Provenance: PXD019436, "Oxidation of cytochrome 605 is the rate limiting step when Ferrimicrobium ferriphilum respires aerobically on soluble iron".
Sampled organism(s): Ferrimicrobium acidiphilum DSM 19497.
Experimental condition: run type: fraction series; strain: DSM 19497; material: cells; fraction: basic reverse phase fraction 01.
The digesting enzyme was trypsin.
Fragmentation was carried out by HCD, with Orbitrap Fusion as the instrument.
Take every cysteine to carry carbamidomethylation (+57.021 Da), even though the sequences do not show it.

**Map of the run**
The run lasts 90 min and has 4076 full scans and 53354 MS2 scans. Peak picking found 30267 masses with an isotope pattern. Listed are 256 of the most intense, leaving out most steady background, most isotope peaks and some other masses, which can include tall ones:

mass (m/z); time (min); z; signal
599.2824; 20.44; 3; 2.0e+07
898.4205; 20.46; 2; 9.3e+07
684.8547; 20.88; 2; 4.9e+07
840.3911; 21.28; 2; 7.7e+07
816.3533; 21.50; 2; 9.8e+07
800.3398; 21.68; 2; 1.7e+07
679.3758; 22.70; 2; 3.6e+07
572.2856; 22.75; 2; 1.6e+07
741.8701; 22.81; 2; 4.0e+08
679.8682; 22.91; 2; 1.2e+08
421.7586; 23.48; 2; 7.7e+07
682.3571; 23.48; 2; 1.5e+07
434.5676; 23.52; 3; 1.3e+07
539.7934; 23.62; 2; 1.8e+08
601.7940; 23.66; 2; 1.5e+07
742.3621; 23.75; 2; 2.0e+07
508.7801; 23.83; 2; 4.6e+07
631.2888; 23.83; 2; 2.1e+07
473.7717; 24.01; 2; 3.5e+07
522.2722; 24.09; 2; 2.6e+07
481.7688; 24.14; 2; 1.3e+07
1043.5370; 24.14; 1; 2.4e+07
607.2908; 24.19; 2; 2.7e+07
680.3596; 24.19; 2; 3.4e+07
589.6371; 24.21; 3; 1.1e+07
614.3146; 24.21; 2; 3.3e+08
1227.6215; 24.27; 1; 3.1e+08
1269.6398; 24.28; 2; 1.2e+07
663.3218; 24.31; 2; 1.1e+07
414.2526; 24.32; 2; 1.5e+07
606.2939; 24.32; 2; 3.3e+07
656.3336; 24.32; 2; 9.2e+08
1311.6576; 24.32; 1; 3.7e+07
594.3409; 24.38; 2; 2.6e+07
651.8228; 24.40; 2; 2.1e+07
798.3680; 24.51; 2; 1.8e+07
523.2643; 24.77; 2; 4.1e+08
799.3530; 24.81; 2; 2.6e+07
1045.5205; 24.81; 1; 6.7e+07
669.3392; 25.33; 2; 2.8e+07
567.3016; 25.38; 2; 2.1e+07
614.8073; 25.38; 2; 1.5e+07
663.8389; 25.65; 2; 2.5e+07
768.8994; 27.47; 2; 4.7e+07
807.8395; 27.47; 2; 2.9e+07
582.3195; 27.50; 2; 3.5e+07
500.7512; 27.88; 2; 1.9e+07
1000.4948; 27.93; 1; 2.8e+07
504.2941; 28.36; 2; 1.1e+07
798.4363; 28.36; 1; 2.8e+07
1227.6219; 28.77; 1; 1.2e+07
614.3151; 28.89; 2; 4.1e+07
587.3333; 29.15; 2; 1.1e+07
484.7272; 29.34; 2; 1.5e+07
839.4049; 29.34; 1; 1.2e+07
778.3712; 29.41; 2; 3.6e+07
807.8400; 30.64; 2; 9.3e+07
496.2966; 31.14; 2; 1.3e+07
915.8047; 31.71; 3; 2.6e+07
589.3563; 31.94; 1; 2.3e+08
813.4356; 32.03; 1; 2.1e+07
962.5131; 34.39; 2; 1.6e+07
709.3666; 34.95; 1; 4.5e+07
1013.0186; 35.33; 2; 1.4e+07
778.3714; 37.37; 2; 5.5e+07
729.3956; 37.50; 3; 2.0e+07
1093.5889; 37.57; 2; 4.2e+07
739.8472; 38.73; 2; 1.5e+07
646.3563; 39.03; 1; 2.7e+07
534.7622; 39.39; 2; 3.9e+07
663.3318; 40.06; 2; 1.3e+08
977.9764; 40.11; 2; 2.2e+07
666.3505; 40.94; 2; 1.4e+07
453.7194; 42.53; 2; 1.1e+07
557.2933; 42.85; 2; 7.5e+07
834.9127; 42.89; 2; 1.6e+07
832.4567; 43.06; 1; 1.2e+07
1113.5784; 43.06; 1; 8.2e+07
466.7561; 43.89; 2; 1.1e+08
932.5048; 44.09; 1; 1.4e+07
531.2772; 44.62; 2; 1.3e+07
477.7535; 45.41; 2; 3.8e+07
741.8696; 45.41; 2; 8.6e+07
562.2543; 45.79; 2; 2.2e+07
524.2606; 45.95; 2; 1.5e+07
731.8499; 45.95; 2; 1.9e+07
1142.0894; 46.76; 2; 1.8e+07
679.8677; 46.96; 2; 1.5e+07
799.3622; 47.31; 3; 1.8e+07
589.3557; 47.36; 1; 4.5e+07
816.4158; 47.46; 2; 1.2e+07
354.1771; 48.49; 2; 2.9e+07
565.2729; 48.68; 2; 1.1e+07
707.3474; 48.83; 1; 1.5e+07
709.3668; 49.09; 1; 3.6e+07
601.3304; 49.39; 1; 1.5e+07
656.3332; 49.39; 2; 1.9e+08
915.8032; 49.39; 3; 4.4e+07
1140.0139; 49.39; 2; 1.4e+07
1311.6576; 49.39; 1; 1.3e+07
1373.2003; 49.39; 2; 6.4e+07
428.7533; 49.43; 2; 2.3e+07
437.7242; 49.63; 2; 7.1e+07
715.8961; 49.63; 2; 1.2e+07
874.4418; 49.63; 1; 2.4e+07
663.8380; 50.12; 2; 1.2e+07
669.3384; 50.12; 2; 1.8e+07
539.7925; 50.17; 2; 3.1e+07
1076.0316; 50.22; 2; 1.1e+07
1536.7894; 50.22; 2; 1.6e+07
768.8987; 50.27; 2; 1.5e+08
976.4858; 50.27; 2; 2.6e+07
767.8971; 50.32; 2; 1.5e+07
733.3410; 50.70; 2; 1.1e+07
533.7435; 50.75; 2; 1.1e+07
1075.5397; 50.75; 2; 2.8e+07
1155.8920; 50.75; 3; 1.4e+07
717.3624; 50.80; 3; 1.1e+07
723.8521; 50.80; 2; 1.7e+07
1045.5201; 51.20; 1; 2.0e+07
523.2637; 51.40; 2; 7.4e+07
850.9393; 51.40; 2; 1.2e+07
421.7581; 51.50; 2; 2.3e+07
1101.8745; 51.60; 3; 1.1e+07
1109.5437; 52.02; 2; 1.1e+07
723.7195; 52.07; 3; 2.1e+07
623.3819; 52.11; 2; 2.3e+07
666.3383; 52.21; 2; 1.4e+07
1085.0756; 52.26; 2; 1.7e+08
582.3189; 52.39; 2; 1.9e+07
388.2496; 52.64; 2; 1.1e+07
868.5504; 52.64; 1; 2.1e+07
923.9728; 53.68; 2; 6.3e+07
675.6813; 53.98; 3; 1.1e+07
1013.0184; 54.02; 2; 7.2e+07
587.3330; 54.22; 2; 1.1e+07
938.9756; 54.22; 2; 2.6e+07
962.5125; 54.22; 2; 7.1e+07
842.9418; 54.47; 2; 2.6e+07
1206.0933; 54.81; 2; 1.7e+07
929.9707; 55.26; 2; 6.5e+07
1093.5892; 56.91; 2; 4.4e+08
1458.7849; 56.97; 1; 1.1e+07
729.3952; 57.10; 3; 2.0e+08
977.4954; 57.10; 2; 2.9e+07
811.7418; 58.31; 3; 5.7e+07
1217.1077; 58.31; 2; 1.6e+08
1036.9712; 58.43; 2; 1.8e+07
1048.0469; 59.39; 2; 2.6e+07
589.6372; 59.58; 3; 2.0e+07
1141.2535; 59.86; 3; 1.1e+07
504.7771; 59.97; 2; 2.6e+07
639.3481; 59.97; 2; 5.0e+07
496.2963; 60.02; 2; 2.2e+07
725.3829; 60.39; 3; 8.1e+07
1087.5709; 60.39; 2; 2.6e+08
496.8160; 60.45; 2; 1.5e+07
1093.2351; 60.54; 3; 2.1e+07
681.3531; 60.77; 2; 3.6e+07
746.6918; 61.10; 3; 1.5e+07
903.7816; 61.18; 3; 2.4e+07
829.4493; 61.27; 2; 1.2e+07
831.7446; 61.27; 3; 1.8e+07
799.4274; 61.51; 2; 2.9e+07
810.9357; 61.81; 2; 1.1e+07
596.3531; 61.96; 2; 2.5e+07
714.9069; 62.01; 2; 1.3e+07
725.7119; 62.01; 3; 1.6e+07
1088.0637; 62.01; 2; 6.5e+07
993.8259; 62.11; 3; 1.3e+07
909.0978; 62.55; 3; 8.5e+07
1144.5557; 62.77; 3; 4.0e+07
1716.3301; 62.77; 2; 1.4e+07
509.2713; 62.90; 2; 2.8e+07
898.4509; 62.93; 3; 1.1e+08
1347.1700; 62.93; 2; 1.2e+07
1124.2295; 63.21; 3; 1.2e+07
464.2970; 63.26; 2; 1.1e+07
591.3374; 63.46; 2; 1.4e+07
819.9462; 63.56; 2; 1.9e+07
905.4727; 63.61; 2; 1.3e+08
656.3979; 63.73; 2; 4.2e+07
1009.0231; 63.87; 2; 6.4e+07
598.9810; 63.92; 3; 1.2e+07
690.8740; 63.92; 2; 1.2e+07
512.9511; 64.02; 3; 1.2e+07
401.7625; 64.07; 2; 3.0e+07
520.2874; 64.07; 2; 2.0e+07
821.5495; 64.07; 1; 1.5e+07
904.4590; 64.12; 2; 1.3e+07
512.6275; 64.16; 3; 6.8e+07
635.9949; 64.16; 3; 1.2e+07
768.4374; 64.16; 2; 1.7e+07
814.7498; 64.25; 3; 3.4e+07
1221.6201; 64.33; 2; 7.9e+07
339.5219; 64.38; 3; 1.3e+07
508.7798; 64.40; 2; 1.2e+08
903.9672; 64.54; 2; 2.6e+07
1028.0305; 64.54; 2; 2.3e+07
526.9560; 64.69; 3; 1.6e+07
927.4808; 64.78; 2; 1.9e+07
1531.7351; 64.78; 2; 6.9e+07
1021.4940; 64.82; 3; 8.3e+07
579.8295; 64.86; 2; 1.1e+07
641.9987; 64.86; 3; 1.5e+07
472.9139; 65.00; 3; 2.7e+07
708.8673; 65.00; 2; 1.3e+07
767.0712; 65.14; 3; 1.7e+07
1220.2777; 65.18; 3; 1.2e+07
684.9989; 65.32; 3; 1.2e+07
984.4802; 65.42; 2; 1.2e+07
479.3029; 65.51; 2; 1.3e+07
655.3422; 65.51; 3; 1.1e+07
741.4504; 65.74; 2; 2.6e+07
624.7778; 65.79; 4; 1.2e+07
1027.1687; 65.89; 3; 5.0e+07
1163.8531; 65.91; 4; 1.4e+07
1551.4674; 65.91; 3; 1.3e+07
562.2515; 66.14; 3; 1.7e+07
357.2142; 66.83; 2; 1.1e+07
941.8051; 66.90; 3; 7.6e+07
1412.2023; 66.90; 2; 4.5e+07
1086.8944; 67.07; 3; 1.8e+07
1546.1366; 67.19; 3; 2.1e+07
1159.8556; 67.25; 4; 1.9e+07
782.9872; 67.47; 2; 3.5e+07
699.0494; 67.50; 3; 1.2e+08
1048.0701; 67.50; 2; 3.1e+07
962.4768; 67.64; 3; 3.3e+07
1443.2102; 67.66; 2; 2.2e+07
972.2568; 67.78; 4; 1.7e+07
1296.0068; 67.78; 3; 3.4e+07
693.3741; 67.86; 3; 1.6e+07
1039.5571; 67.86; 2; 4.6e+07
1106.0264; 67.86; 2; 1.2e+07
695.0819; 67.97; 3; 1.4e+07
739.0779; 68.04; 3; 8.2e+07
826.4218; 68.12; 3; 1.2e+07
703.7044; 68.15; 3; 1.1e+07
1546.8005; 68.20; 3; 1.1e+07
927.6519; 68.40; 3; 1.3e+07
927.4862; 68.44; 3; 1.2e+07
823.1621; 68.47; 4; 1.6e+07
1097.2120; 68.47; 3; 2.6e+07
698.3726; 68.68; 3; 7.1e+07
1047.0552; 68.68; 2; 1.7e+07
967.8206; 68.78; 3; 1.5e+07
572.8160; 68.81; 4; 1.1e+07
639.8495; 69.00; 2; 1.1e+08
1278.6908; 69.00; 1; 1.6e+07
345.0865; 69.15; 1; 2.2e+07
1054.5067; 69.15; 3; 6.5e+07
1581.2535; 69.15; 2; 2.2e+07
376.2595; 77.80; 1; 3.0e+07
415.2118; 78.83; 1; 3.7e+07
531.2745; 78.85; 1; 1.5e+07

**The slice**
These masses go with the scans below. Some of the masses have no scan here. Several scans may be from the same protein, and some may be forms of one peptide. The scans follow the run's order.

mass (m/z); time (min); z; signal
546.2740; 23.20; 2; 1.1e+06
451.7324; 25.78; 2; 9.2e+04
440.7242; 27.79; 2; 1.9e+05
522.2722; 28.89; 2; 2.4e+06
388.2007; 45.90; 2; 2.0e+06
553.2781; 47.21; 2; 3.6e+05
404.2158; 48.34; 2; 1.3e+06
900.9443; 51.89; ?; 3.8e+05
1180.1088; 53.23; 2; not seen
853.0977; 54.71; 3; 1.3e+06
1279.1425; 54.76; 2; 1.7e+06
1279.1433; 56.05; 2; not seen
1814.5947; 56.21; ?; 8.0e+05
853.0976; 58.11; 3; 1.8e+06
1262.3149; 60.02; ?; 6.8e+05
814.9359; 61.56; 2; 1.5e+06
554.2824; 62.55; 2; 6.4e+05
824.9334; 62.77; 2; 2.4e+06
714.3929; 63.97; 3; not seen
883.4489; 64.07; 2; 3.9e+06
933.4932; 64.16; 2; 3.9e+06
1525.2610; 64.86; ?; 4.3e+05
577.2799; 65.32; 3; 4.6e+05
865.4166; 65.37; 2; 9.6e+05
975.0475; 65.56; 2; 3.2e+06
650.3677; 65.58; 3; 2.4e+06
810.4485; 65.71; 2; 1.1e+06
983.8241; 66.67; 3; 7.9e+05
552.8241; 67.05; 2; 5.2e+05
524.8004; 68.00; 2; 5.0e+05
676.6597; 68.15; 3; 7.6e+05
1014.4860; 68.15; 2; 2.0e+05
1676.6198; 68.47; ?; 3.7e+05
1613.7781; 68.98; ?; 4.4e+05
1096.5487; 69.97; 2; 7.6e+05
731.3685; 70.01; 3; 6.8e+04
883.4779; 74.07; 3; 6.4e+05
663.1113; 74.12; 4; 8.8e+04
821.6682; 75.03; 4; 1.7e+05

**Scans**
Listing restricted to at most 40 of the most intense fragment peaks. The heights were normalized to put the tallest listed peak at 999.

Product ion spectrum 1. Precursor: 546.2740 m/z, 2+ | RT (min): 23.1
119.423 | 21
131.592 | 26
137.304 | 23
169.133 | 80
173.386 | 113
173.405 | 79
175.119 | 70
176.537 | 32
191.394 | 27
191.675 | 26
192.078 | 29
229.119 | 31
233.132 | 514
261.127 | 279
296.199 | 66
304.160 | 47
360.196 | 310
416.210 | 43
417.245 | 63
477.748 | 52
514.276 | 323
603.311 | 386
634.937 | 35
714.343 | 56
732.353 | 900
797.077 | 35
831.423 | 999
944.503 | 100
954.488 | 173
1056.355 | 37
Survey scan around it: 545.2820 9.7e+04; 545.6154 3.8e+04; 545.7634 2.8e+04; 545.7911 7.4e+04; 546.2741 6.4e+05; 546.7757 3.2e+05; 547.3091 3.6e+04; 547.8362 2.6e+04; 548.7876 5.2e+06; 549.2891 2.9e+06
Peptide call: M[Oxidation]LVEGELER [0.99]
Fragment annotation: 831.42 y7, 732.35 y6, 233.13 a2, 603.31 y5, 514.28 p-CH4SO²⁺, 360.20 b3, 261.13 b2, 944.50 y8, 175.12 y1, 296.20 b3-CH4SO, 417.25 y3, 714.34 y6-H2O, 304.16 y2, 416.21 y7²⁺, 229.12 internal-VE

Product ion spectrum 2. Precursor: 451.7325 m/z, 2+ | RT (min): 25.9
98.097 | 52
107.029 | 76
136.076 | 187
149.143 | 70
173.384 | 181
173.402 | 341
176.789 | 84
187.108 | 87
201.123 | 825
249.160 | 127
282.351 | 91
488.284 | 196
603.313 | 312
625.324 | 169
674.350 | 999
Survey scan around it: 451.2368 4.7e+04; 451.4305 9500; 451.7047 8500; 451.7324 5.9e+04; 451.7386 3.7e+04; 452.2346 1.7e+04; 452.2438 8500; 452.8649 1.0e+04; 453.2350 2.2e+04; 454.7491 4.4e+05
Peptide call: EVADAEIR [0.85]; alternatively another sequence or form [0.15]
Fragment annotation: 674.35 y6, 201.12 a2, 603.31 y5, 488.28 y4

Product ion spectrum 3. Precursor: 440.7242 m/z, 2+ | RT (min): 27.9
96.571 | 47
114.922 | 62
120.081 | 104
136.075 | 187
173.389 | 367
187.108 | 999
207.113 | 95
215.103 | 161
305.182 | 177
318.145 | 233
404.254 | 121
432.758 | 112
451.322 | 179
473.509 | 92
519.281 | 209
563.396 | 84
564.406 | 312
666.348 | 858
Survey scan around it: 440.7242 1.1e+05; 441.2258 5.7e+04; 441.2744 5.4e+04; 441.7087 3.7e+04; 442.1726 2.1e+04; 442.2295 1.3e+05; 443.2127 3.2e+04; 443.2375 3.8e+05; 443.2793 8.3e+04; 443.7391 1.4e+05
Peptide call: DVFDVTGK [0.99]
Fragment annotation: 187.11 a2, 666.35 y6, 519.28 y5, 305.18 y3, 215.10 b2, 404.25 y4, 120.08 imm. F

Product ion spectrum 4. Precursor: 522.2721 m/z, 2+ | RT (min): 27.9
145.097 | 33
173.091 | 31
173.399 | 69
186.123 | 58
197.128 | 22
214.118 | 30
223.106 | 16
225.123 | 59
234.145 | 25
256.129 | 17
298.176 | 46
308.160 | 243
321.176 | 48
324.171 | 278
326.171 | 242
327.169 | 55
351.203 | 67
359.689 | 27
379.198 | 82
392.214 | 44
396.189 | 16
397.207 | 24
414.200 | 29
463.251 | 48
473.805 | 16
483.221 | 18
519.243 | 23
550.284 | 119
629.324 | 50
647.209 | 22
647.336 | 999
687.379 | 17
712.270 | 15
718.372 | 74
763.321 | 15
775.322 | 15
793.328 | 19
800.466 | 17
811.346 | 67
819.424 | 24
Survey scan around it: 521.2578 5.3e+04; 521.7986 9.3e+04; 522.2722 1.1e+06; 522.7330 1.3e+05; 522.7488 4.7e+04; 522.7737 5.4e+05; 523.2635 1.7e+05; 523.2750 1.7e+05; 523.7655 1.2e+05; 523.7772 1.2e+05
Peptide call: unknown

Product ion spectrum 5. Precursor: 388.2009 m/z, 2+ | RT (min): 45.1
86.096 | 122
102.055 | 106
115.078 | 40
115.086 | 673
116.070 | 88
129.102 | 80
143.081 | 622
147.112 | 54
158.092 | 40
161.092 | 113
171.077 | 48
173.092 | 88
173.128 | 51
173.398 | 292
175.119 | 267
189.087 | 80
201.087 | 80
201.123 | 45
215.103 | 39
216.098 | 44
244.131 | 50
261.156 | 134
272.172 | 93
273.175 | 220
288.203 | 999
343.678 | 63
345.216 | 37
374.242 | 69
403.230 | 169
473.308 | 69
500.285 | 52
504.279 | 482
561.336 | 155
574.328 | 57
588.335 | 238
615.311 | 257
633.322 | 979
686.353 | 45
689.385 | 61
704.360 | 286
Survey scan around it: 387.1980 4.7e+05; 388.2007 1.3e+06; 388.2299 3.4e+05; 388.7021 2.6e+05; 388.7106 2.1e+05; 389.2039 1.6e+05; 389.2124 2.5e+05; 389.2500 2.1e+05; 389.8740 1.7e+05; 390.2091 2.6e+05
Peptide call: AAETDLR [0.99]
Fragment annotation: 288.20 y2, 633.32 y5, 115.09 a2, 143.08 b2, 504.28 y4, 704.36 y6, 175.12 y1, 615.31 y5-H2O, 403.23 y3, 86.10 imm. L/I, 102.06 imm. E, 173.09 internal-AE-CO, 201.09 internal-AE, 343.68 y6-H2O²⁺, 244.13 a3, 686.35 y6-H2O, 158.09 y1-NH3

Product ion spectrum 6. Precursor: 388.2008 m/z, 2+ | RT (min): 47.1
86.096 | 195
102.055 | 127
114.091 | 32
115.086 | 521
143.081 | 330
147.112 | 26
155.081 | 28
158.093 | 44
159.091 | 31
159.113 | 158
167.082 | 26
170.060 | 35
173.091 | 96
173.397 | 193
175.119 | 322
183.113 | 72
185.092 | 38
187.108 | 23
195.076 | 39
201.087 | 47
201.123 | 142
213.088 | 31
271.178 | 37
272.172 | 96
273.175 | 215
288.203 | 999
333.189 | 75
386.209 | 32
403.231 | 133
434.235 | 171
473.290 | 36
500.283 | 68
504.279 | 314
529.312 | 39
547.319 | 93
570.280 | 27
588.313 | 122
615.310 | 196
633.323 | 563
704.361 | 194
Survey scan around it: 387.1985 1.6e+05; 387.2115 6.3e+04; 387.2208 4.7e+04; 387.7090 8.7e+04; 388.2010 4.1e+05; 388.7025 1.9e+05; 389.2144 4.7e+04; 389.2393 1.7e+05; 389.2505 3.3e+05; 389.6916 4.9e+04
Same precursor as scan 5, but 2 min later. Shared peaks include that scan's b2, y1, y2, y3, y4, y5 and y6.
Peptide call: AAETDLR [0.99]
Fragment annotation: 288.20 y2, 633.32 y5, 115.09 a2, 143.08 b2, 175.12 y1, 504.28 y4, 615.31 y5-H2O, 86.10 imm. L/I, 704.36 y6, 403.23 y3, 102.06 imm. E, 173.09 internal-AE-CO, 201.09 internal-AE, 158.09 y1-NH3, 271.18 y2-NH3, 386.21 y3-NH3

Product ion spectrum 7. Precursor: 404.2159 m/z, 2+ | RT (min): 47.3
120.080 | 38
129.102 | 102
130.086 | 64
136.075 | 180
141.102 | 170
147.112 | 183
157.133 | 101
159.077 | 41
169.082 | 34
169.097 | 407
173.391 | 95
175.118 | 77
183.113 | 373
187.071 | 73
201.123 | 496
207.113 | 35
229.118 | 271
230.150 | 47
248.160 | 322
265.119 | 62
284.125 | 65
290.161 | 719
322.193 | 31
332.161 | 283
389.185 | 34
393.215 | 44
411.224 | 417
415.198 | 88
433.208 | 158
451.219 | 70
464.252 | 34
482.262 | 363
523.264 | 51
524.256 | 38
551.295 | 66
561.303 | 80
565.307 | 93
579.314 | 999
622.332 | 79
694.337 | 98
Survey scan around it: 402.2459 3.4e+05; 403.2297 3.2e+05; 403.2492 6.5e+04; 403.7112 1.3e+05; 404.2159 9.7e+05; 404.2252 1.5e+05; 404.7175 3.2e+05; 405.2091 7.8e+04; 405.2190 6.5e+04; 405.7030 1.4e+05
Peptide call: LDPAYTK [0.99]
Fragment annotation: 579.31 y5, 290.16 y5²⁺, 201.12 a2, 411.22 y3, 169.10 internal-PA, 482.26 y4, 248.16 y2, 332.16 internal-PAY, 229.12 b2, 147.11 y1, 136.08 imm. Y, 141.10 internal-PA-CO, 433.21 internal-PAYT, 129.10 y1-H2O, 694.34 y6, 561.30 y5-H2O, 284.13 internal-DPA, 130.09 y1-NH3, 265.12 internal-YT, 230.15 y2-H2O, 393.22 y3-H2O, 464.25 y4-H2O

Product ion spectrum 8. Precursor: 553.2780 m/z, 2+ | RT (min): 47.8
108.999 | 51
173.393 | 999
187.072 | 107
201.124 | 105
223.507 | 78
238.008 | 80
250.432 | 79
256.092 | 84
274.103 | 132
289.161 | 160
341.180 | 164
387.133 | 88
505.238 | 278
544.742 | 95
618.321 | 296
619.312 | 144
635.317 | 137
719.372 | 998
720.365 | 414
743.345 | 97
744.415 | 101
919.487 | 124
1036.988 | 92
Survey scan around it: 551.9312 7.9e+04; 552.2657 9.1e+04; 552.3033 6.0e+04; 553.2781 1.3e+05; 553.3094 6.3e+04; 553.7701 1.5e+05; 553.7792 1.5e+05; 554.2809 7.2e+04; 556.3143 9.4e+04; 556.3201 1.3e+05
Peptide call: ADSITITDNR [0.99]
Fragment annotation: 719.37 y6, 618.32 y5, 505.24 y4, 289.16 y2, 274.10 b3, 919.49 y8, 187.07 b2, 201.12 internal-SI, 256.09 b3-H2O

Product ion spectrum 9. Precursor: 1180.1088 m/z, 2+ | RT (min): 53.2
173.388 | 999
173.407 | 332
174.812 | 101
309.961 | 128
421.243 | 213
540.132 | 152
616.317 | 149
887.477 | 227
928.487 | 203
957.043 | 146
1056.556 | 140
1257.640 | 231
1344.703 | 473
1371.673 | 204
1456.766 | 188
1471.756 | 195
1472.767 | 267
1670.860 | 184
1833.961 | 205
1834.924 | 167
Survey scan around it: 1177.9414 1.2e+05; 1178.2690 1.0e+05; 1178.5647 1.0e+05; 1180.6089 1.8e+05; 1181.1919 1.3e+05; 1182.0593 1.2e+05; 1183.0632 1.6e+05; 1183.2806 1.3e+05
Peptide call: QGNLLYQATLNSGAAQLGAAGAGGR [0.90]
Fragment annotation: 1472.77 y17 M+1, 1257.64 y15, 928.49 y11, 1471.76 y17, 1670.86 y19, 616.32 y8, 1056.56 y13

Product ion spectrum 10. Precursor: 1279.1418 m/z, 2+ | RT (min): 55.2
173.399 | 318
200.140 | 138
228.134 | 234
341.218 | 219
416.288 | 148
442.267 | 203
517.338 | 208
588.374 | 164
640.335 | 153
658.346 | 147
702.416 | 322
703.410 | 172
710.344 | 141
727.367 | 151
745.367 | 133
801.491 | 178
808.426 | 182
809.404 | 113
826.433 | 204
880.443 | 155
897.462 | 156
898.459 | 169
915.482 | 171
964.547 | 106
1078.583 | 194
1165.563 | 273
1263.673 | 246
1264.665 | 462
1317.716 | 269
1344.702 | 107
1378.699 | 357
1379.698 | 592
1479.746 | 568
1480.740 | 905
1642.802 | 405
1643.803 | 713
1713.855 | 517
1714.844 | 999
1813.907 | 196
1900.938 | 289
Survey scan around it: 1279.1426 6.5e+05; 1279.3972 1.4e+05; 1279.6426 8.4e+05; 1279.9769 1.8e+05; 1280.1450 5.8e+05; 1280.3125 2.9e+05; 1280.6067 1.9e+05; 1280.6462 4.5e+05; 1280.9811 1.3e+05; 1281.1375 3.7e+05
Peptide call: NLLTSESVAYTN[Deamidated]GQNYVNATGLVK [0.85]; alternatively NLLTSESVAYTNGQ[Deamidated]NYVNATGLVK [0.15]
Positional isomers that this scan does not fully resolve.
Fragment annotation, assuming the first: 1714.84 y16 M+1, 1480.74 y14 M+1, 1643.80 y15 M+1, 1379.70 y13 M+1, 1479.75 y14, 1713.86 y16, 1642.80 y15, 1378.70 y13, 702.42 y7, 1263.67 y12, 228.13 b2, 341.22 b3, 517.34 y5, 826.43 b8-H2O, 442.27 b4, 1078.58 y10, 801.49 y8, 915.48 b9, 898.46 b9-NH3, 588.37 y6, 897.46 b9-H2O, 640.34 b6-H2O, 727.37 b7-H2O, 416.29 y4, 658.35 b6, 200.14 a2, 745.37 b7, 964.55 y9

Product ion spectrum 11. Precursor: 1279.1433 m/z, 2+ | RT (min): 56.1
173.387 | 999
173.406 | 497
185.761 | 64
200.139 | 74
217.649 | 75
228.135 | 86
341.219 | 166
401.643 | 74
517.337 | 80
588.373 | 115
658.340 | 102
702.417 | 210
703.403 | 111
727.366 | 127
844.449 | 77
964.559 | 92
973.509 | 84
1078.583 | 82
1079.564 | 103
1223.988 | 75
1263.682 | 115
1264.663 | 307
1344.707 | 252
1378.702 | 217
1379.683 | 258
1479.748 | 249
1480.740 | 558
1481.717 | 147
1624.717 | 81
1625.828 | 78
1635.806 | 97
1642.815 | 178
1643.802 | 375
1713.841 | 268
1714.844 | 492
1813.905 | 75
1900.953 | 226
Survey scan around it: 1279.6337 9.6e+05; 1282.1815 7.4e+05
Peptide call: NLLTSESVAYTN[Deamidated]GQNYVNATGLVK [0.35]; alternatively NLLTSESVAYTNGQ[Deamidated]NYVNATGLVK [0.30]; alternatively NLLTSESVAYTNGQN[Deamidated]YVNATGLVK [0.30]
Positional isomers that this scan does not fully resolve.
Fragment annotation, assuming the first: 1714.84 y16 M+1, 1713.84 y16, 1479.75 y14, 1378.70 y13, 702.42 y7, 1642.82 y15, 341.22 b3, 727.37 b7-H2O, 1263.68 y12, 588.37 y6, 658.34 b6, 964.56 y9, 228.14 b2, 1078.58 y10, 517.34 y5, 844.45 b8, 200.14 a2

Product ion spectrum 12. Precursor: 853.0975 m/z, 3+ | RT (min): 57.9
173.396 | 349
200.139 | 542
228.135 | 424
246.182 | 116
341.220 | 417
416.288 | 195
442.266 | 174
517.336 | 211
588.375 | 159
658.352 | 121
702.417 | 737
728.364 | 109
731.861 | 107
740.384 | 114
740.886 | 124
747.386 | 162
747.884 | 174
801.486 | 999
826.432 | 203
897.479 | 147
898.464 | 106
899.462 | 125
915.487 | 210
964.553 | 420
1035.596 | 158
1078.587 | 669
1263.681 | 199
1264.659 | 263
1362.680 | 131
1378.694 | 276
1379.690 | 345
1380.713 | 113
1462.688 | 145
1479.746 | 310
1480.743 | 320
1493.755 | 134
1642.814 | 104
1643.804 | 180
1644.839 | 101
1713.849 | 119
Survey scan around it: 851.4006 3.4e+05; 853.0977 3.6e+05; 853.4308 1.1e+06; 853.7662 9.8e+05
Same neutral mass as scan 10, in a different charge state, but 3 min later. The peaks in common include that scan's y8, y9, y10, y12, y13, y14, y15 and y16.
Peptide call: NLLTSESVAYTN[Deamidated]GQNYVNATGLVK [0.85]; alternatively NLLTSESVAYTNGQ[Deamidated]NYVNATGLVK [0.15]
Positional isomers that this scan does not fully resolve.
Fragment annotation, assuming the first: 801.49 y8, 702.42 y7, 1078.59 y10, 200.14 a2, 228.14 b2, 964.55 y9, 341.22 b3, 1379.69 y13 M+1, 1480.74 y14 M+1, 1479.75 y14, 1378.69 y13, 517.34 y5, 915.49 b9, 826.43 b8-H2O, 1263.68 y12, 416.29 y4, 1643.80 y15 M+1, 442.27 b4, 588.38 y6, 897.48 b9-H2O, 1462.69 b14-NH3, 740.89 y14²⁺ M+1, 1713.85 y16, 246.18 y2, 740.38 y14²⁺, 731.86 y14-NH3²⁺, 898.46 b9-NH3, 1642.81 y15

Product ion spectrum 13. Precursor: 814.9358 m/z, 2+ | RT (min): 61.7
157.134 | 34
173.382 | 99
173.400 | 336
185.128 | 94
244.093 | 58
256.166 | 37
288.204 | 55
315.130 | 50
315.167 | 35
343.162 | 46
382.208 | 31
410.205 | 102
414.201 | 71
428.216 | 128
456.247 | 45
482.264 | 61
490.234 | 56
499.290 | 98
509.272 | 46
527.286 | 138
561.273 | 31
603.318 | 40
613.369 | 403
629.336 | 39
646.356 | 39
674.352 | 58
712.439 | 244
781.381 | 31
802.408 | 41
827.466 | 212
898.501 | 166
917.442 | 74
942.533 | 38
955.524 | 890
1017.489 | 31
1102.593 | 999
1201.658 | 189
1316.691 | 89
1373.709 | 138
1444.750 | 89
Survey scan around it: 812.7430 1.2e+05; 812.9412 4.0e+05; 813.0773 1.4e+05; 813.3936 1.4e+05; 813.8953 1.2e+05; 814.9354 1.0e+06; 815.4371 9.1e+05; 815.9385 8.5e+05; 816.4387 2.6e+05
Peptide call: LAAGDVFGADVPVELR [0.99]
Fragment annotation: 1102.59 y10, 955.52 y9, 613.37 y5, 712.44 y6, 827.47 y7, 1201.66 y11, 898.50 y8, 527.29 b6, 1373.71 y13, 428.22 b5, 410.21 b5-H2O, 499.29 y4-NH3, 185.13 b2, 1444.75 y14, 1316.69 y12, 917.44 b10, 244.09 internal-AGD, 674.35 b7, 288.20 y2, 315.13 internal-AAGD, 343.16 internal-AGDV, 509.27 b6-H2O, 802.41 b9, 646.36 a7, 256.17 b3, 157.13 a2

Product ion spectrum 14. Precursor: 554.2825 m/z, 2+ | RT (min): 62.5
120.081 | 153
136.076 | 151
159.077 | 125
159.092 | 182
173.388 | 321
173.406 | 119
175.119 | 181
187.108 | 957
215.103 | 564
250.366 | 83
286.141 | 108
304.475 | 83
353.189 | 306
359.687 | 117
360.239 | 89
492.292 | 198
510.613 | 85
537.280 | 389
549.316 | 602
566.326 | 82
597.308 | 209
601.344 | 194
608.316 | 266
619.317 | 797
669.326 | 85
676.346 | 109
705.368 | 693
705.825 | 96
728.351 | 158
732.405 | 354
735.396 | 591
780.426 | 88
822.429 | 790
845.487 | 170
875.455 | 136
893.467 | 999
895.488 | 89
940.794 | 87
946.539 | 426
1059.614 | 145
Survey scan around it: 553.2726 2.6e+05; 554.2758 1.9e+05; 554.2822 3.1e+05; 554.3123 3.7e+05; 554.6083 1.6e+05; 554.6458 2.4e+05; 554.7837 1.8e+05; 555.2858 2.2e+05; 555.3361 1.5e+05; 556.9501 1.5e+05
Peptide call: DVASWGFLGR [0.99]
Fragment annotation: 893.47 y8, 187.11 a2, 822.43 y7, 549.32 y5, 735.40 y6, 215.10 b2, 492.29 y4, 159.09 imm. W, 175.12 y1, 120.08 imm. F, 875.46 y8-H2O, 159.08 internal-AS, 359.69 y6-NH3²⁺, 286.14 b3

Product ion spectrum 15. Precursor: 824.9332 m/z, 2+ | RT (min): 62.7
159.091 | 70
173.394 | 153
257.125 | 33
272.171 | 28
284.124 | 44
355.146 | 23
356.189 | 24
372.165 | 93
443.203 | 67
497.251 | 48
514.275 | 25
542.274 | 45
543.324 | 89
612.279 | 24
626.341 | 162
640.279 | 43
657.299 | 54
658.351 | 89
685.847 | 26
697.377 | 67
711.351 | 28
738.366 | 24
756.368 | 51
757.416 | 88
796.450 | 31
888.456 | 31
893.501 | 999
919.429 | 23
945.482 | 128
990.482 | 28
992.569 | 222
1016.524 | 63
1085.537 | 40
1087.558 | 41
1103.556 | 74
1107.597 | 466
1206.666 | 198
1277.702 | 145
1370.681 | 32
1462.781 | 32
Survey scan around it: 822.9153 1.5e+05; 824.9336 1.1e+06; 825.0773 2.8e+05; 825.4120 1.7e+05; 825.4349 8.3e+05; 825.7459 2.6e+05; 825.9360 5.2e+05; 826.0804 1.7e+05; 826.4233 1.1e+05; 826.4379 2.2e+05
Peptide call: WGQAVDVPVAPWAPR [0.99]
Fragment annotation: 893.50 y8, 1107.60 y10, 992.57 y9, 1206.67 y11, 626.34 y5, 1277.70 y12, 372.17 b3, 1103.56 b11-NH3, 159.09 imm. W, 443.20 b4, 697.38 y6, 657.30 b6, 756.37 b7, 542.27 b5, 640.28 b6-NH3, 257.13 internal-GQA, 1462.78 y14, 796.45 y7, 272.17 y2, 514.28 a5

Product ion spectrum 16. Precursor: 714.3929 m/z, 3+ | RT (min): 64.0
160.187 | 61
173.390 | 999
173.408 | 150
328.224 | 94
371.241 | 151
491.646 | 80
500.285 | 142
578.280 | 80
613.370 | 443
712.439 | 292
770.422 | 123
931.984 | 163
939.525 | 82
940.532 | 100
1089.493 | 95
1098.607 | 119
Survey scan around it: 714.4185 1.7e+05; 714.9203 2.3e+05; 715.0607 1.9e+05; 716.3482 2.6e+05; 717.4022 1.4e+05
Peptide call: LGCVNLISSVGTDLVIEPVR [0.90]
Fragment annotation: 613.37 y5, 712.44 y6, 371.24 y3, 500.29 y4, 770.42 b7, 1098.61 y10, 940.53 y8

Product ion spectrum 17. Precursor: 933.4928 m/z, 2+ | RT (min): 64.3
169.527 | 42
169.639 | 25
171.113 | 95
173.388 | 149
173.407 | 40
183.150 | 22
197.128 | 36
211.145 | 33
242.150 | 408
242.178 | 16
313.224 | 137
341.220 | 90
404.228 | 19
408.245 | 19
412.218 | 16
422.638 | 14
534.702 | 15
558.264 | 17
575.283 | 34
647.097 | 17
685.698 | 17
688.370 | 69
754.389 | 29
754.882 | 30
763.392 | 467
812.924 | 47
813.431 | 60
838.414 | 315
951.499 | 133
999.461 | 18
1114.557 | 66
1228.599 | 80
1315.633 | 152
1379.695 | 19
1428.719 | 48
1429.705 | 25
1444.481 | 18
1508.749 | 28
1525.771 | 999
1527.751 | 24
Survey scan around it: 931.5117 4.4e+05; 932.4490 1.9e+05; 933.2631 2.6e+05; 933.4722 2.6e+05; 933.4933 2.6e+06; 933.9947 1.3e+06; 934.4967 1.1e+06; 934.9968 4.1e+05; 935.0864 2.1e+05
Peptide call: unidentified

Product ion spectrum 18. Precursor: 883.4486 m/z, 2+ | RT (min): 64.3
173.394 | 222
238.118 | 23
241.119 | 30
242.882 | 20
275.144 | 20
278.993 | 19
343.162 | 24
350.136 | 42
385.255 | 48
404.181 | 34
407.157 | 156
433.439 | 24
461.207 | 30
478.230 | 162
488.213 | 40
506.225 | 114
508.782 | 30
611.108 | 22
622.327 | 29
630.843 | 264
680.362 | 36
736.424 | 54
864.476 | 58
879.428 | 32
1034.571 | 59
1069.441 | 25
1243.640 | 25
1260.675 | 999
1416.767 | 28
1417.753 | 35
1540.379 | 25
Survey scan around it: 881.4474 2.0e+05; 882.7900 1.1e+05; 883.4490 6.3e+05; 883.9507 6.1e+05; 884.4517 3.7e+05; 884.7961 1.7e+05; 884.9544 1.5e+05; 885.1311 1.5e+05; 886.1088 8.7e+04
Peptide call: GEYGVPEGLQFGFPIR [0.90]
Fragment annotation: 1260.68 y11, 630.84 y11²⁺, 478.23 a5, 407.16 b4, 506.23 b5, 1034.57 y9, 864.48 y7, 736.42 y6, 385.26 y3, 350.14 b3, 488.21 b5-H2O, 622.33 y11-NH3²⁺, 1416.77 y13, 1243.64 y11-NH3

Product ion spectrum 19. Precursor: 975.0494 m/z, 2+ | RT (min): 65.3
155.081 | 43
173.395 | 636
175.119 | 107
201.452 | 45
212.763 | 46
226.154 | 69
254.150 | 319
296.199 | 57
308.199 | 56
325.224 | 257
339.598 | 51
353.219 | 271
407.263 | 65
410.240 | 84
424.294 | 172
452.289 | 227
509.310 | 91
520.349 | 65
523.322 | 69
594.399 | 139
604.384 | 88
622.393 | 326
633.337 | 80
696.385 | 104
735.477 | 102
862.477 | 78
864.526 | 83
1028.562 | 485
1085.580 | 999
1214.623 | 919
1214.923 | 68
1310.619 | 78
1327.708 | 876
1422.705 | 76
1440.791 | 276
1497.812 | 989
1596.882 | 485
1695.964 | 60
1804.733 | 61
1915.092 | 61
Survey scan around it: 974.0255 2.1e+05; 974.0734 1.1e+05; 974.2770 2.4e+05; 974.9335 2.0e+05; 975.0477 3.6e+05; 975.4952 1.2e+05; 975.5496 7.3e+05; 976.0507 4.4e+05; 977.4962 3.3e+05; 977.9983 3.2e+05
Peptide call: GPVVVGIIEGPAQVVEMVR [0.99]
Fragment annotation: 1085.58 y10, 1497.81 y14, 1214.62 y11, 1327.71 y12, 1028.56 y9, 1596.88 y15, 622.39 b7, 254.15 b3, 1440.79 y13, 353.22 b4, 325.22 a4, 452.29 b5, 424.29 a5, 594.40 a7, 175.12 y1, 735.48 b8, 509.31 b6, 604.38 b7-H2O, 864.53 b9, 633.34 y5, 226.15 a3, 1695.96 y16, 296.20 internal-PVV, 155.08 b2

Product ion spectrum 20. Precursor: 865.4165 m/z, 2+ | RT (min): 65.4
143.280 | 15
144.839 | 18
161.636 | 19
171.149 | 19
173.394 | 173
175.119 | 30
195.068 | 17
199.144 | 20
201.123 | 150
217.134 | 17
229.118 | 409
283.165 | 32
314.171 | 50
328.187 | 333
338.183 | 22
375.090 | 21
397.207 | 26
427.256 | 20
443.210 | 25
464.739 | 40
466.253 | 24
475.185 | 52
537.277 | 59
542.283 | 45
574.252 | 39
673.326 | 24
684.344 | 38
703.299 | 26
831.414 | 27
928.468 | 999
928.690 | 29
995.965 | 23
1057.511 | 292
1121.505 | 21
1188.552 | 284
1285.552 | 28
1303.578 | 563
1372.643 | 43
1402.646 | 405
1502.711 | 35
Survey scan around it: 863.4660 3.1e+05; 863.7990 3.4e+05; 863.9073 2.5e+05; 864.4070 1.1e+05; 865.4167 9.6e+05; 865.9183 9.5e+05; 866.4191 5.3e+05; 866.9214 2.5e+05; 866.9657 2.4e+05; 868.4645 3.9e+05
Peptide call: DLVVDMEPFFAQYR [0.99]
Fragment annotation: 928.47 y7, 1303.58 y10, 229.12 b2, 1402.65 y11, 328.19 b3, 1057.51 y8, 1188.55 y9, 201.12 a2, 537.28 y4, 475.19 internal-VDME, 314.17 internal-VVD, 542.28 b5, 464.74 y7²⁺, 684.34 y5, 175.12 y1, 831.41 y6, 673.33 b6, 338.18 y2, 199.14 internal-VV, 427.26 b4, 171.15 internal-VV-CO

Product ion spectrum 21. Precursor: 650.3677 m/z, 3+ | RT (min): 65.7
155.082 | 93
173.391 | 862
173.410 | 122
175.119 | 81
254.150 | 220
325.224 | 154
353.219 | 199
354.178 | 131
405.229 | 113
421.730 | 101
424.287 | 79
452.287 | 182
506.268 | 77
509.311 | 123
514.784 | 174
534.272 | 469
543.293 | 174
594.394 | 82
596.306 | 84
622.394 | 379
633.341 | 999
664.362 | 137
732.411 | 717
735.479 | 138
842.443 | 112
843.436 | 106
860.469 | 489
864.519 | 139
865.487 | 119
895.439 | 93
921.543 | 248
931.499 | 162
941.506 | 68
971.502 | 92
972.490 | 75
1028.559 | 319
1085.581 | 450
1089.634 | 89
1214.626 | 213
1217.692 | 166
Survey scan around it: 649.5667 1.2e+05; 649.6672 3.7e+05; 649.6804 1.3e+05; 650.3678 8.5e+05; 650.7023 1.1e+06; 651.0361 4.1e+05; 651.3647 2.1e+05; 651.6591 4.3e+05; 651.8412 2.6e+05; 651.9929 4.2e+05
Same neutral mass as scan 19, in a different charge state and at about the same time. Shared peaks include that scan's b7, b8, b9, y1, y5, y9, y10 and y11.
Peptide call: GPVVVGIIEGPAQVVEMVR [0.99]
Fragment annotation: 633.34 y5, 732.41 y6, 860.47 y7, 534.27 y4, 1085.58 y10, 622.39 b7, 1028.56 y9, 921.54 b10, 254.15 b3, 1214.63 y11, 353.22 b4, 452.29 b5, 514.78 y9²⁺, 543.29 y10²⁺, 1217.69 b13, 931.50 y8, 325.22 a4, 864.52 b9, 735.48 b8, 664.36 y12²⁺, 354.18 internal-GPAQ, 509.31 b6, 405.23 y3, 843.44 y7-NH3, 421.73 y7-H2O²⁺, 155.08 b2, 1089.63 b12, 175.12 y1, 506.27 y9-NH3²⁺

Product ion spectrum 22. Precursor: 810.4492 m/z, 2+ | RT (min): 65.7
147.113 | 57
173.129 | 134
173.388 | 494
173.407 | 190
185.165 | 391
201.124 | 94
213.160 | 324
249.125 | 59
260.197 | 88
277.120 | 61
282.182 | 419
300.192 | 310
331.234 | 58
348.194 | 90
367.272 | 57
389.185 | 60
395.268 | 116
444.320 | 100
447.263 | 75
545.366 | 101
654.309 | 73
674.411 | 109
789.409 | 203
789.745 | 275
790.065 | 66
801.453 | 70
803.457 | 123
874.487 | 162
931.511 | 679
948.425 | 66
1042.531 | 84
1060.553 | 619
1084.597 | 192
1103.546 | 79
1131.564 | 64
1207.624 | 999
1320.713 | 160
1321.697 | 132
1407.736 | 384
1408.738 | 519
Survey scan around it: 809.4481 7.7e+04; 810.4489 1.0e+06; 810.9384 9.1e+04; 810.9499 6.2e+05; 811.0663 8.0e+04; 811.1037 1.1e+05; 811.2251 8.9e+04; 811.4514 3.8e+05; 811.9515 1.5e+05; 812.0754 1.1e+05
Peptide call: VLSIFEGAEETLALK [0.99]
Fragment annotation: 1207.62 y11, 931.51 y9, 1060.55 y10, 1408.74 y13 M+1, 282.18 b3-H2O, 185.17 a2, 1407.74 y13, 213.16 b2, 300.19 b3, 874.49 y8, 1320.71 y12, 173.13 internal-LS-CO, 803.46 y7, 395.27 b4-H2O, 674.41 y6, 545.37 y5, 444.32 y4, 201.12 internal-LS, 348.19 internal-SIF, 260.20 y2, 1042.53 y10-H2O, 801.45 p-H2O²⁺, 277.12 internal-FE, 249.13 internal-FE-CO, 331.23 y3, 147.11 y1

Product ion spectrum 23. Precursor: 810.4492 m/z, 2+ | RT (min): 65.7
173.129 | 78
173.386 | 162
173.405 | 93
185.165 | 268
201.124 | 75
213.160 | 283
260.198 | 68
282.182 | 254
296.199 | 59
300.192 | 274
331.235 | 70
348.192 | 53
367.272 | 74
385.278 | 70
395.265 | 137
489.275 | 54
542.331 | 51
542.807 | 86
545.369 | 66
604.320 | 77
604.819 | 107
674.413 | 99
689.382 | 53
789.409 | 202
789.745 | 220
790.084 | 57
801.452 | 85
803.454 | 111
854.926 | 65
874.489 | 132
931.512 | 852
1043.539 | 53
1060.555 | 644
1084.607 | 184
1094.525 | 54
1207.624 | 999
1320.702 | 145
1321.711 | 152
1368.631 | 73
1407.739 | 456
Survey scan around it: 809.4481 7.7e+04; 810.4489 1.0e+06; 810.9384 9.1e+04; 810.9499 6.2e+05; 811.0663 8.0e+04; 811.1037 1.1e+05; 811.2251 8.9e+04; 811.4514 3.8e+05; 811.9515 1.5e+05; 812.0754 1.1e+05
The same precursor as scan 22 and at about the same time. Recurring here: scan 22's y6, y7, y8, y9, y10, y11, y12 and y13.
Peptide call: VLSIFEGAEETLALK [0.99]
Fragment annotation: 1207.62 y11, 931.51 y9, 1060.56 y10, 1407.74 y13, 213.16 b2, 300.19 b3, 185.17 a2, 282.18 b3-H2O, 1321.71 y12 M+1, 1320.70 y12, 395.27 b4-H2O, 874.49 y8, 803.45 y7, 604.82 y11²⁺ M+1, 674.41 y6, 801.45 p-H2O²⁺, 173.13 internal-LS-CO, 604.32 y11²⁺, 201.12 internal-LS, 331.24 y3, 260.20 y2, 545.37 y5, 348.19 internal-SIF, 542.33 b5-H2O

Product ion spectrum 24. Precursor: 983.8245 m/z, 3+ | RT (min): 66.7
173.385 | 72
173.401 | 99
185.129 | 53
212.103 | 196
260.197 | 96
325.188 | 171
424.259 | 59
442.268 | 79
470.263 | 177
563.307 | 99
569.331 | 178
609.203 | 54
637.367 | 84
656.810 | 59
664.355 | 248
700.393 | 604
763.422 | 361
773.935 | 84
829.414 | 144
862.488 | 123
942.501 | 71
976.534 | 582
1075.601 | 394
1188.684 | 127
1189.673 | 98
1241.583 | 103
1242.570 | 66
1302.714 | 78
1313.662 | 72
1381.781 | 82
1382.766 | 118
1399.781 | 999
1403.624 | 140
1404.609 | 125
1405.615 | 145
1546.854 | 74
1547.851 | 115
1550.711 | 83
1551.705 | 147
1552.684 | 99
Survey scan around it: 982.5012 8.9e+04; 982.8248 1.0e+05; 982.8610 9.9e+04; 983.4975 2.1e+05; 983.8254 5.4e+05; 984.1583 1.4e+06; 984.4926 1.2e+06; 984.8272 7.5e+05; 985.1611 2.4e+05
Peptide call: ALEGVVMELDDCAFPNLVNVVTTSDLK [0.99]
Fragment annotation: 1399.78 y13, 700.39 y13²⁺, 976.53 y9, 1075.60 y10, 763.42 y7, 664.36 y6, 212.10 internal-PN, 569.33 b6, 470.26 b5, 325.19 internal-PNL, 1551.71 b14 M+1, 829.41 b8, 1403.62 b13, 1188.68 y11, 862.49 y8, 1382.77 y13-NH3, 1547.85 y14 M+1, 563.31 y5, 260.20 y2, 637.37 internal-PNLVNV, 773.94 y14²⁺, 1550.71 b14, 1381.78 y13-H2O, 442.27 a5, 1302.71 y12, 1546.85 y14, 942.50 b9, 424.26 internal-PNLV, 185.13 b2

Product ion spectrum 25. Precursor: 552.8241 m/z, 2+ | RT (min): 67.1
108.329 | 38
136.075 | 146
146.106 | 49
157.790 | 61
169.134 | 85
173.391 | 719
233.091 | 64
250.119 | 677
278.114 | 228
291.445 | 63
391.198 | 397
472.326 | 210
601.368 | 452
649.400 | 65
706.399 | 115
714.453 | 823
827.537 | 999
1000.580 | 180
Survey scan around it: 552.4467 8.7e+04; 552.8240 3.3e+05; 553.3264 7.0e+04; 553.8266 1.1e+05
Peptide call: NYLIEALLR [0.99]
Fragment annotation: 827.54 y7, 714.45 y6, 250.12 a2, 601.37 y5, 391.20 b3, 278.11 b2, 472.33 y4, 136.08 imm. Y

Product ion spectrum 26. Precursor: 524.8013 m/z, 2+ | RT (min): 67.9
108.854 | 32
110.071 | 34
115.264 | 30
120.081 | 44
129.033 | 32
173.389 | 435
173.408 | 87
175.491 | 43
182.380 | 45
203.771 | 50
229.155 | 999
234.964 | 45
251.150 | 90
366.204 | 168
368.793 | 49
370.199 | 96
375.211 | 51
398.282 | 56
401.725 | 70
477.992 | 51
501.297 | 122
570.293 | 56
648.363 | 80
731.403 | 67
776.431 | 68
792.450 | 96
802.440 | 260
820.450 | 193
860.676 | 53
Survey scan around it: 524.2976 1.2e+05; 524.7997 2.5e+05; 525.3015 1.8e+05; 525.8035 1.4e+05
Peptide call: HLHIFTAPL [0.99]
Fragment annotation: 229.16 y2, 802.44 b7-H2O, 820.45 b7, 366.20 b6-H2O²⁺, 501.30 b4, 792.45 a7, 370.20 b3-H2O, 251.15 b2, 648.36 b5, 401.73 b7-H2O²⁺, 731.40 b6-H2O, 375.21 b6²⁺, 120.08 imm. F, 110.07 imm. H

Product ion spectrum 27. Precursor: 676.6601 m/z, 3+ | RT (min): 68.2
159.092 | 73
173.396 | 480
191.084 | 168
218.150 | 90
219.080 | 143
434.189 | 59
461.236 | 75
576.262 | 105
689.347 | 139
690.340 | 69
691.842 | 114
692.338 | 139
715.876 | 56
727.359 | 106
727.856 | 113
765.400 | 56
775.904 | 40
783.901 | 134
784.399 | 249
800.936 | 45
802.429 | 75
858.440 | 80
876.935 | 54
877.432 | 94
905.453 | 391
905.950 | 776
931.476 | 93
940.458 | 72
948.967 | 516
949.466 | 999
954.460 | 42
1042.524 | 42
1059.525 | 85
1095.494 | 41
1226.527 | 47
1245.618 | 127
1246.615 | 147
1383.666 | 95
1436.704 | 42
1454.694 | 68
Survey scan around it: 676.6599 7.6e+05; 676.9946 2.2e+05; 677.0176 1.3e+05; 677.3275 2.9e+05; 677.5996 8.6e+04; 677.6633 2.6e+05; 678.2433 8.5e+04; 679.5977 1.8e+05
Peptide call: MSGWLAHWQELLDQDAK [0.99]
Fragment annotation: 949.47 y16²⁺ M+1, 905.95 y15²⁺ M+1, 948.97 y16²⁺, 905.45 y15²⁺, 784.40 y13²⁺ M+1, 191.08 a2, 1246.62 y10 M+1, 219.08 b2, 689.35 y6, 692.34 y11²⁺ M+1, 783.90 y13²⁺, 1245.62 y10, 691.84 y11²⁺, 727.86 y12²⁺ M+1, 727.36 y12²⁺, 576.26 y5, 877.43 y14²⁺ M+1, 931.48 y8, 218.15 y2, 1059.53 y9, 802.43 y7, 461.24 y4, 159.09 imm. W, 940.46 y16-NH3²⁺, 876.94 y14²⁺, 1226.53 b10, 1436.70 y12-NH3

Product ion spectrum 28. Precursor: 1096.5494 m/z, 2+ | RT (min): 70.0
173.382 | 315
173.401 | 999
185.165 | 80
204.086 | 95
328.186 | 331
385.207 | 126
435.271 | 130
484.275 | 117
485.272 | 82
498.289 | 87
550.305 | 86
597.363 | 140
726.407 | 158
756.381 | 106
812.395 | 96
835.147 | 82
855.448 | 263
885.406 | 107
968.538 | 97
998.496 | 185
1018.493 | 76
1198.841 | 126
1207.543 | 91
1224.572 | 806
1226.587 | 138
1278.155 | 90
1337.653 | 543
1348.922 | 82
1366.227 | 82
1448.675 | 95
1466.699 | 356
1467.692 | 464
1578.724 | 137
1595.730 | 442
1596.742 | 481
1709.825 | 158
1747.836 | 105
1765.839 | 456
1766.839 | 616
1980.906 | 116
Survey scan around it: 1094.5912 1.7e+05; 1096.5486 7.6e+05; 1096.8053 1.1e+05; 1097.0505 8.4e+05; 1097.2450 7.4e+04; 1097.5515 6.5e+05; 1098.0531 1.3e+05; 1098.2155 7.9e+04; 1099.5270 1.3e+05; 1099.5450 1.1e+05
Peptide call: LVDVGLEELEPWFDDLFR [0.99]
Fragment annotation: 1224.57 y9, 1766.84 y14 M+1, 1337.65 y10, 1596.74 y12 M+1, 1467.69 y11 M+1, 1765.84 y14, 1595.73 y12, 1466.70 y11, 328.19 b3, 855.45 b8, 726.41 b7, 597.36 b6, 1578.72 y12-NH3, 435.27 y3, 385.21 internal-DVGL, 484.28 b5, 1747.84 y14-H2O, 968.54 b9, 812.40 y6, 1448.68 y11-H2O, 1207.54 y9-NH3, 550.31 y4, 185.17 a2

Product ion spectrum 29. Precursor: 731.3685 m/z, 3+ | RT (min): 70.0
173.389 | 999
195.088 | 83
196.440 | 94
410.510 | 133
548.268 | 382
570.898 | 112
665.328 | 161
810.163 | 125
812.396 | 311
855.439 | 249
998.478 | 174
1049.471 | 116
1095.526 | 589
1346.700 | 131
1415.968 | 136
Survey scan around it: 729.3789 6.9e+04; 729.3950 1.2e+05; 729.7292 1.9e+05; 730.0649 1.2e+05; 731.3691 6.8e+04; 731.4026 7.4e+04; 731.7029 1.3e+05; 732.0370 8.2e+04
Peptide call: LVDVGLEELEPWFDDLFR [0.90]
Fragment annotation: 1095.53 y8, 548.27 y8²⁺, 812.40 y6, 855.44 b8, 998.48 y7, 665.33 y5

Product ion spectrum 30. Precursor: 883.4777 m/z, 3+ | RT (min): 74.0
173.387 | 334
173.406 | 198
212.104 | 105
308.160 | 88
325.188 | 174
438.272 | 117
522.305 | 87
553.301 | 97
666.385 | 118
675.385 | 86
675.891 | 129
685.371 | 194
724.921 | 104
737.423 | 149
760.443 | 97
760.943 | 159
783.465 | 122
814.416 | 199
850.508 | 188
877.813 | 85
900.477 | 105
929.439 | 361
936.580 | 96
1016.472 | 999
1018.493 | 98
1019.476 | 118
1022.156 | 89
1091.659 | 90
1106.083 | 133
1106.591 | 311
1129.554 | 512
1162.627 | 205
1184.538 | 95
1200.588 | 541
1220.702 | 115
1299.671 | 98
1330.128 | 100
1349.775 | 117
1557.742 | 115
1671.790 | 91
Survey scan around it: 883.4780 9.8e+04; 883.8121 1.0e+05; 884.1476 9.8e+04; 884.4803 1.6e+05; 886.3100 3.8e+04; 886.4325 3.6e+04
Peptide call: NPLLDIALKLEEVALSDEYFISR [0.99]
Fragment annotation: 1016.47 y8, 1200.59 y10, 1129.55 y9, 929.44 y7, 1106.59 y19²⁺ M+1, 1162.63 y20²⁺, 814.42 y6, 685.37 y5, 850.51 b8, 325.19 b3, 760.94 b14²⁺ M+1, 737.42 b7, 1106.08 y19²⁺, 675.89 b12²⁺ M+1, 666.39 b6, 438.27 b4, 1349.78 b12, 1557.74 y13, 212.10 b2, 724.92 b13²⁺, 1299.67 y11, 553.30 b5, 760.44 b14²⁺, 308.16 b3-NH3, 522.31 y4, 675.39 b12²⁺, 877.81 p-NH3³⁺

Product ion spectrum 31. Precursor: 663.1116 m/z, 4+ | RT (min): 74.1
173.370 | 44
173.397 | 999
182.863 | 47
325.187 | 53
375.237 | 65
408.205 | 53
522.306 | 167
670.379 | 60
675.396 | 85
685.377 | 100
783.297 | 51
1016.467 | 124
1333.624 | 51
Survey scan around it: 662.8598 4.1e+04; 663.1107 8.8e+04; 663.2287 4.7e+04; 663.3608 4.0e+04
Peptide call: NPLLDIALKLEEVALSDEYFISR with an M+1 precursor [0.90]
Fragment annotation: 522.31 y4, 1016.47 y8, 685.38 y5, 675.40 b12²⁺, 375.24 y3, 325.19 b3

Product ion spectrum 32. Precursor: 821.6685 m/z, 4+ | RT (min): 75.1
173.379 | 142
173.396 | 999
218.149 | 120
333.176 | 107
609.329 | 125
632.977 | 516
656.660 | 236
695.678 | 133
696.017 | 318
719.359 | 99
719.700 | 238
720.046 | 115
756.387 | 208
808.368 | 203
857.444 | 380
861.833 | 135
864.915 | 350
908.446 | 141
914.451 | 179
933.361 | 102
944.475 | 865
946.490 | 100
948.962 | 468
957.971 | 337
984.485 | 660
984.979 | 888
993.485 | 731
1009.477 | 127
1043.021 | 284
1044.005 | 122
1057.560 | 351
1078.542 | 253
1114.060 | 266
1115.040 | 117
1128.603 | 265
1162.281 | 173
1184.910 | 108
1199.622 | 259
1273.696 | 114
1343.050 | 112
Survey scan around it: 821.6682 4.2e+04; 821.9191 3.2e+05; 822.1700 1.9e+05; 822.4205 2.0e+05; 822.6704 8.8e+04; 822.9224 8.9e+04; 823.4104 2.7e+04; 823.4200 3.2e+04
Peptide call: FLEGFHYDAHPMGILVSAVAALSTFYLDAK [0.99]
Fragment annotation: 944.48 y8, 993.49 b18²⁺, 984.49 b27³⁺, 948.96 b17-H2O²⁺, 857.44 y7, 1057.56 y9, 864.92 b15²⁺, 957.97 b17²⁺, 696.02 b19³⁺ M+1, 1043.02 b19²⁺, 1114.06 b21²⁺, 1128.60 y10, 1199.62 y11, 1078.54 b20²⁺, 719.70 b20³⁺ M+1, 756.39 y6, 808.37 b14²⁺, 914.45 b16²⁺, 695.68 b19³⁺, 609.33 y5, 218.15 y2, 333.18 y3, 946.49 y26³⁺, 719.36 b20³⁺

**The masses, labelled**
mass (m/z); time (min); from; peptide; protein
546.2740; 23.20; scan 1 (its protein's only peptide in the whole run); M[Oxidation]LVEGELER; pdtaR (rests on one peptide)
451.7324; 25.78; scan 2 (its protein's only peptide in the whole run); EVADAEIR; rapA (rests on one peptide)
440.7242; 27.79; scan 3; DVFDVTGK; aarA
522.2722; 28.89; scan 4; unassigned; -
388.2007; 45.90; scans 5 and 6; AAETDLR; epsG
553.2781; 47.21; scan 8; ADSITITDNR; aarA
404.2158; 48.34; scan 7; LDPAYTK; epsG
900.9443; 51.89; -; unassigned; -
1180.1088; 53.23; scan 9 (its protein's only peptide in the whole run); QGNLLYQATLNSGAAQLGAAGAGGR; flgE (rests on one peptide)
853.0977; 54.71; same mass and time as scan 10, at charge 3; NLLTSESVAYTN[Deamidated]GQNYVNATGLVK (site uncertain); epsG
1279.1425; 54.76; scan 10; NLLTSESVAYTN[Deamidated]GQNYVNATGLVK (site uncertain); epsG
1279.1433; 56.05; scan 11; NLLTSESVAYTN[Deamidated]GQNYVNATGLVK (site uncertain); epsG
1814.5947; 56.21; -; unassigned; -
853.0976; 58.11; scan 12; NLLTSESVAYTN[Deamidated]GQNYVNATGLVK (site uncertain); epsG
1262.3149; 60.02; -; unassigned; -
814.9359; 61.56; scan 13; LAAGDVFGADVPVELR; mdh
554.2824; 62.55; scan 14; DVASWGFLGR; sunS1
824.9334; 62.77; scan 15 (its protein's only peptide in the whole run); WGQAVDVPVAPWAPR; ulaF (rests on one peptide)
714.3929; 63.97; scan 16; LGCVNLISSVGTDLVIEPVR; sdhB
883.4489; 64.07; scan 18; GEYGVPEGLQFGFPIR; mdh
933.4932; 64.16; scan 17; unassigned; -
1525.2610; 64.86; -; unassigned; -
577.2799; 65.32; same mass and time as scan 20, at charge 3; DLVVDMEPFFAQYR; sdhB
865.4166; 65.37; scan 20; DLVVDMEPFFAQYR; sdhB
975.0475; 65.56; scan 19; GPVVVGIIEGPAQVVEMVR; ndk
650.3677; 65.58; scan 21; GPVVVGIIEGPAQVVEMVR; ndk
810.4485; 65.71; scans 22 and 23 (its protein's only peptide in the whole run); VLSIFEGAEETLALK; mmgC2 (rests on one peptide)
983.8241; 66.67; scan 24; ALEGVVMELDDCAFPNLVNVVTTSDLK; mdh
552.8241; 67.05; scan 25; NYLIEALLR; sunS1
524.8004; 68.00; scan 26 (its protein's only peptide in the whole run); HLHIFTAPL; glpC1 (rests on one peptide)
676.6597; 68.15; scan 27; MSGWLAHWQELLDQDAK; aarA
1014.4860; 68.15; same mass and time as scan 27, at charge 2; MSGWLAHWQELLDQDAK; aarA
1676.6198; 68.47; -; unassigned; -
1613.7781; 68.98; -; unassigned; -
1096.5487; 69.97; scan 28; LVDVGLEELEPWFDDLFR; sunS1
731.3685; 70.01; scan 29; LVDVGLEELEPWFDDLFR; sunS1
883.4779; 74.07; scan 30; NPLLDIALKLEEVALSDEYFISR; aarA
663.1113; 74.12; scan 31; NPLLDIALKLEEVALSDEYFISR with an M+1 precursor; aarA
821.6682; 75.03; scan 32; FLEGFHYDAHPMGILVSAVAALSTFYLDAK; aarA

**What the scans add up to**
- Scans 3, 8, 27, 30, 31 and 32: 5 peptides of Citrate synthase (aarA, A0A0D8FWD8). These scans cover residues 2-11, 119-148, 321-351 and 384-400 of its 422 residues.
- Scans 5, 6, 7, 10, 11 and 12: 3 peptides of Type II secretion system protein G (epsG, A0A0D8FU61). These scans cover residues 50-87 of its 178 residues.
- Scans 13, 18 and 24: 3 peptides of Malate dehydrogenase (mdh, A0A0D8FV66). These scans cover residues 24-39, 49-75 and 271-286 of its 327 residues.
- Scans 14, 25, 28 and 29: 3 peptides of SPBc2 prophage-derived glycosyltransferase SunS (sunS1, A0A0D8FWE2). These scans cover residues 80-97, 303-312 and 348-356 of its 498 residues.
- Scans 16 and 20: 2 peptides of Fumarate reductase iron-sulfur subunit (sdhB, A0A0D8FTF3). These scans cover residues 88-107 and 114-127 of its 248 residues.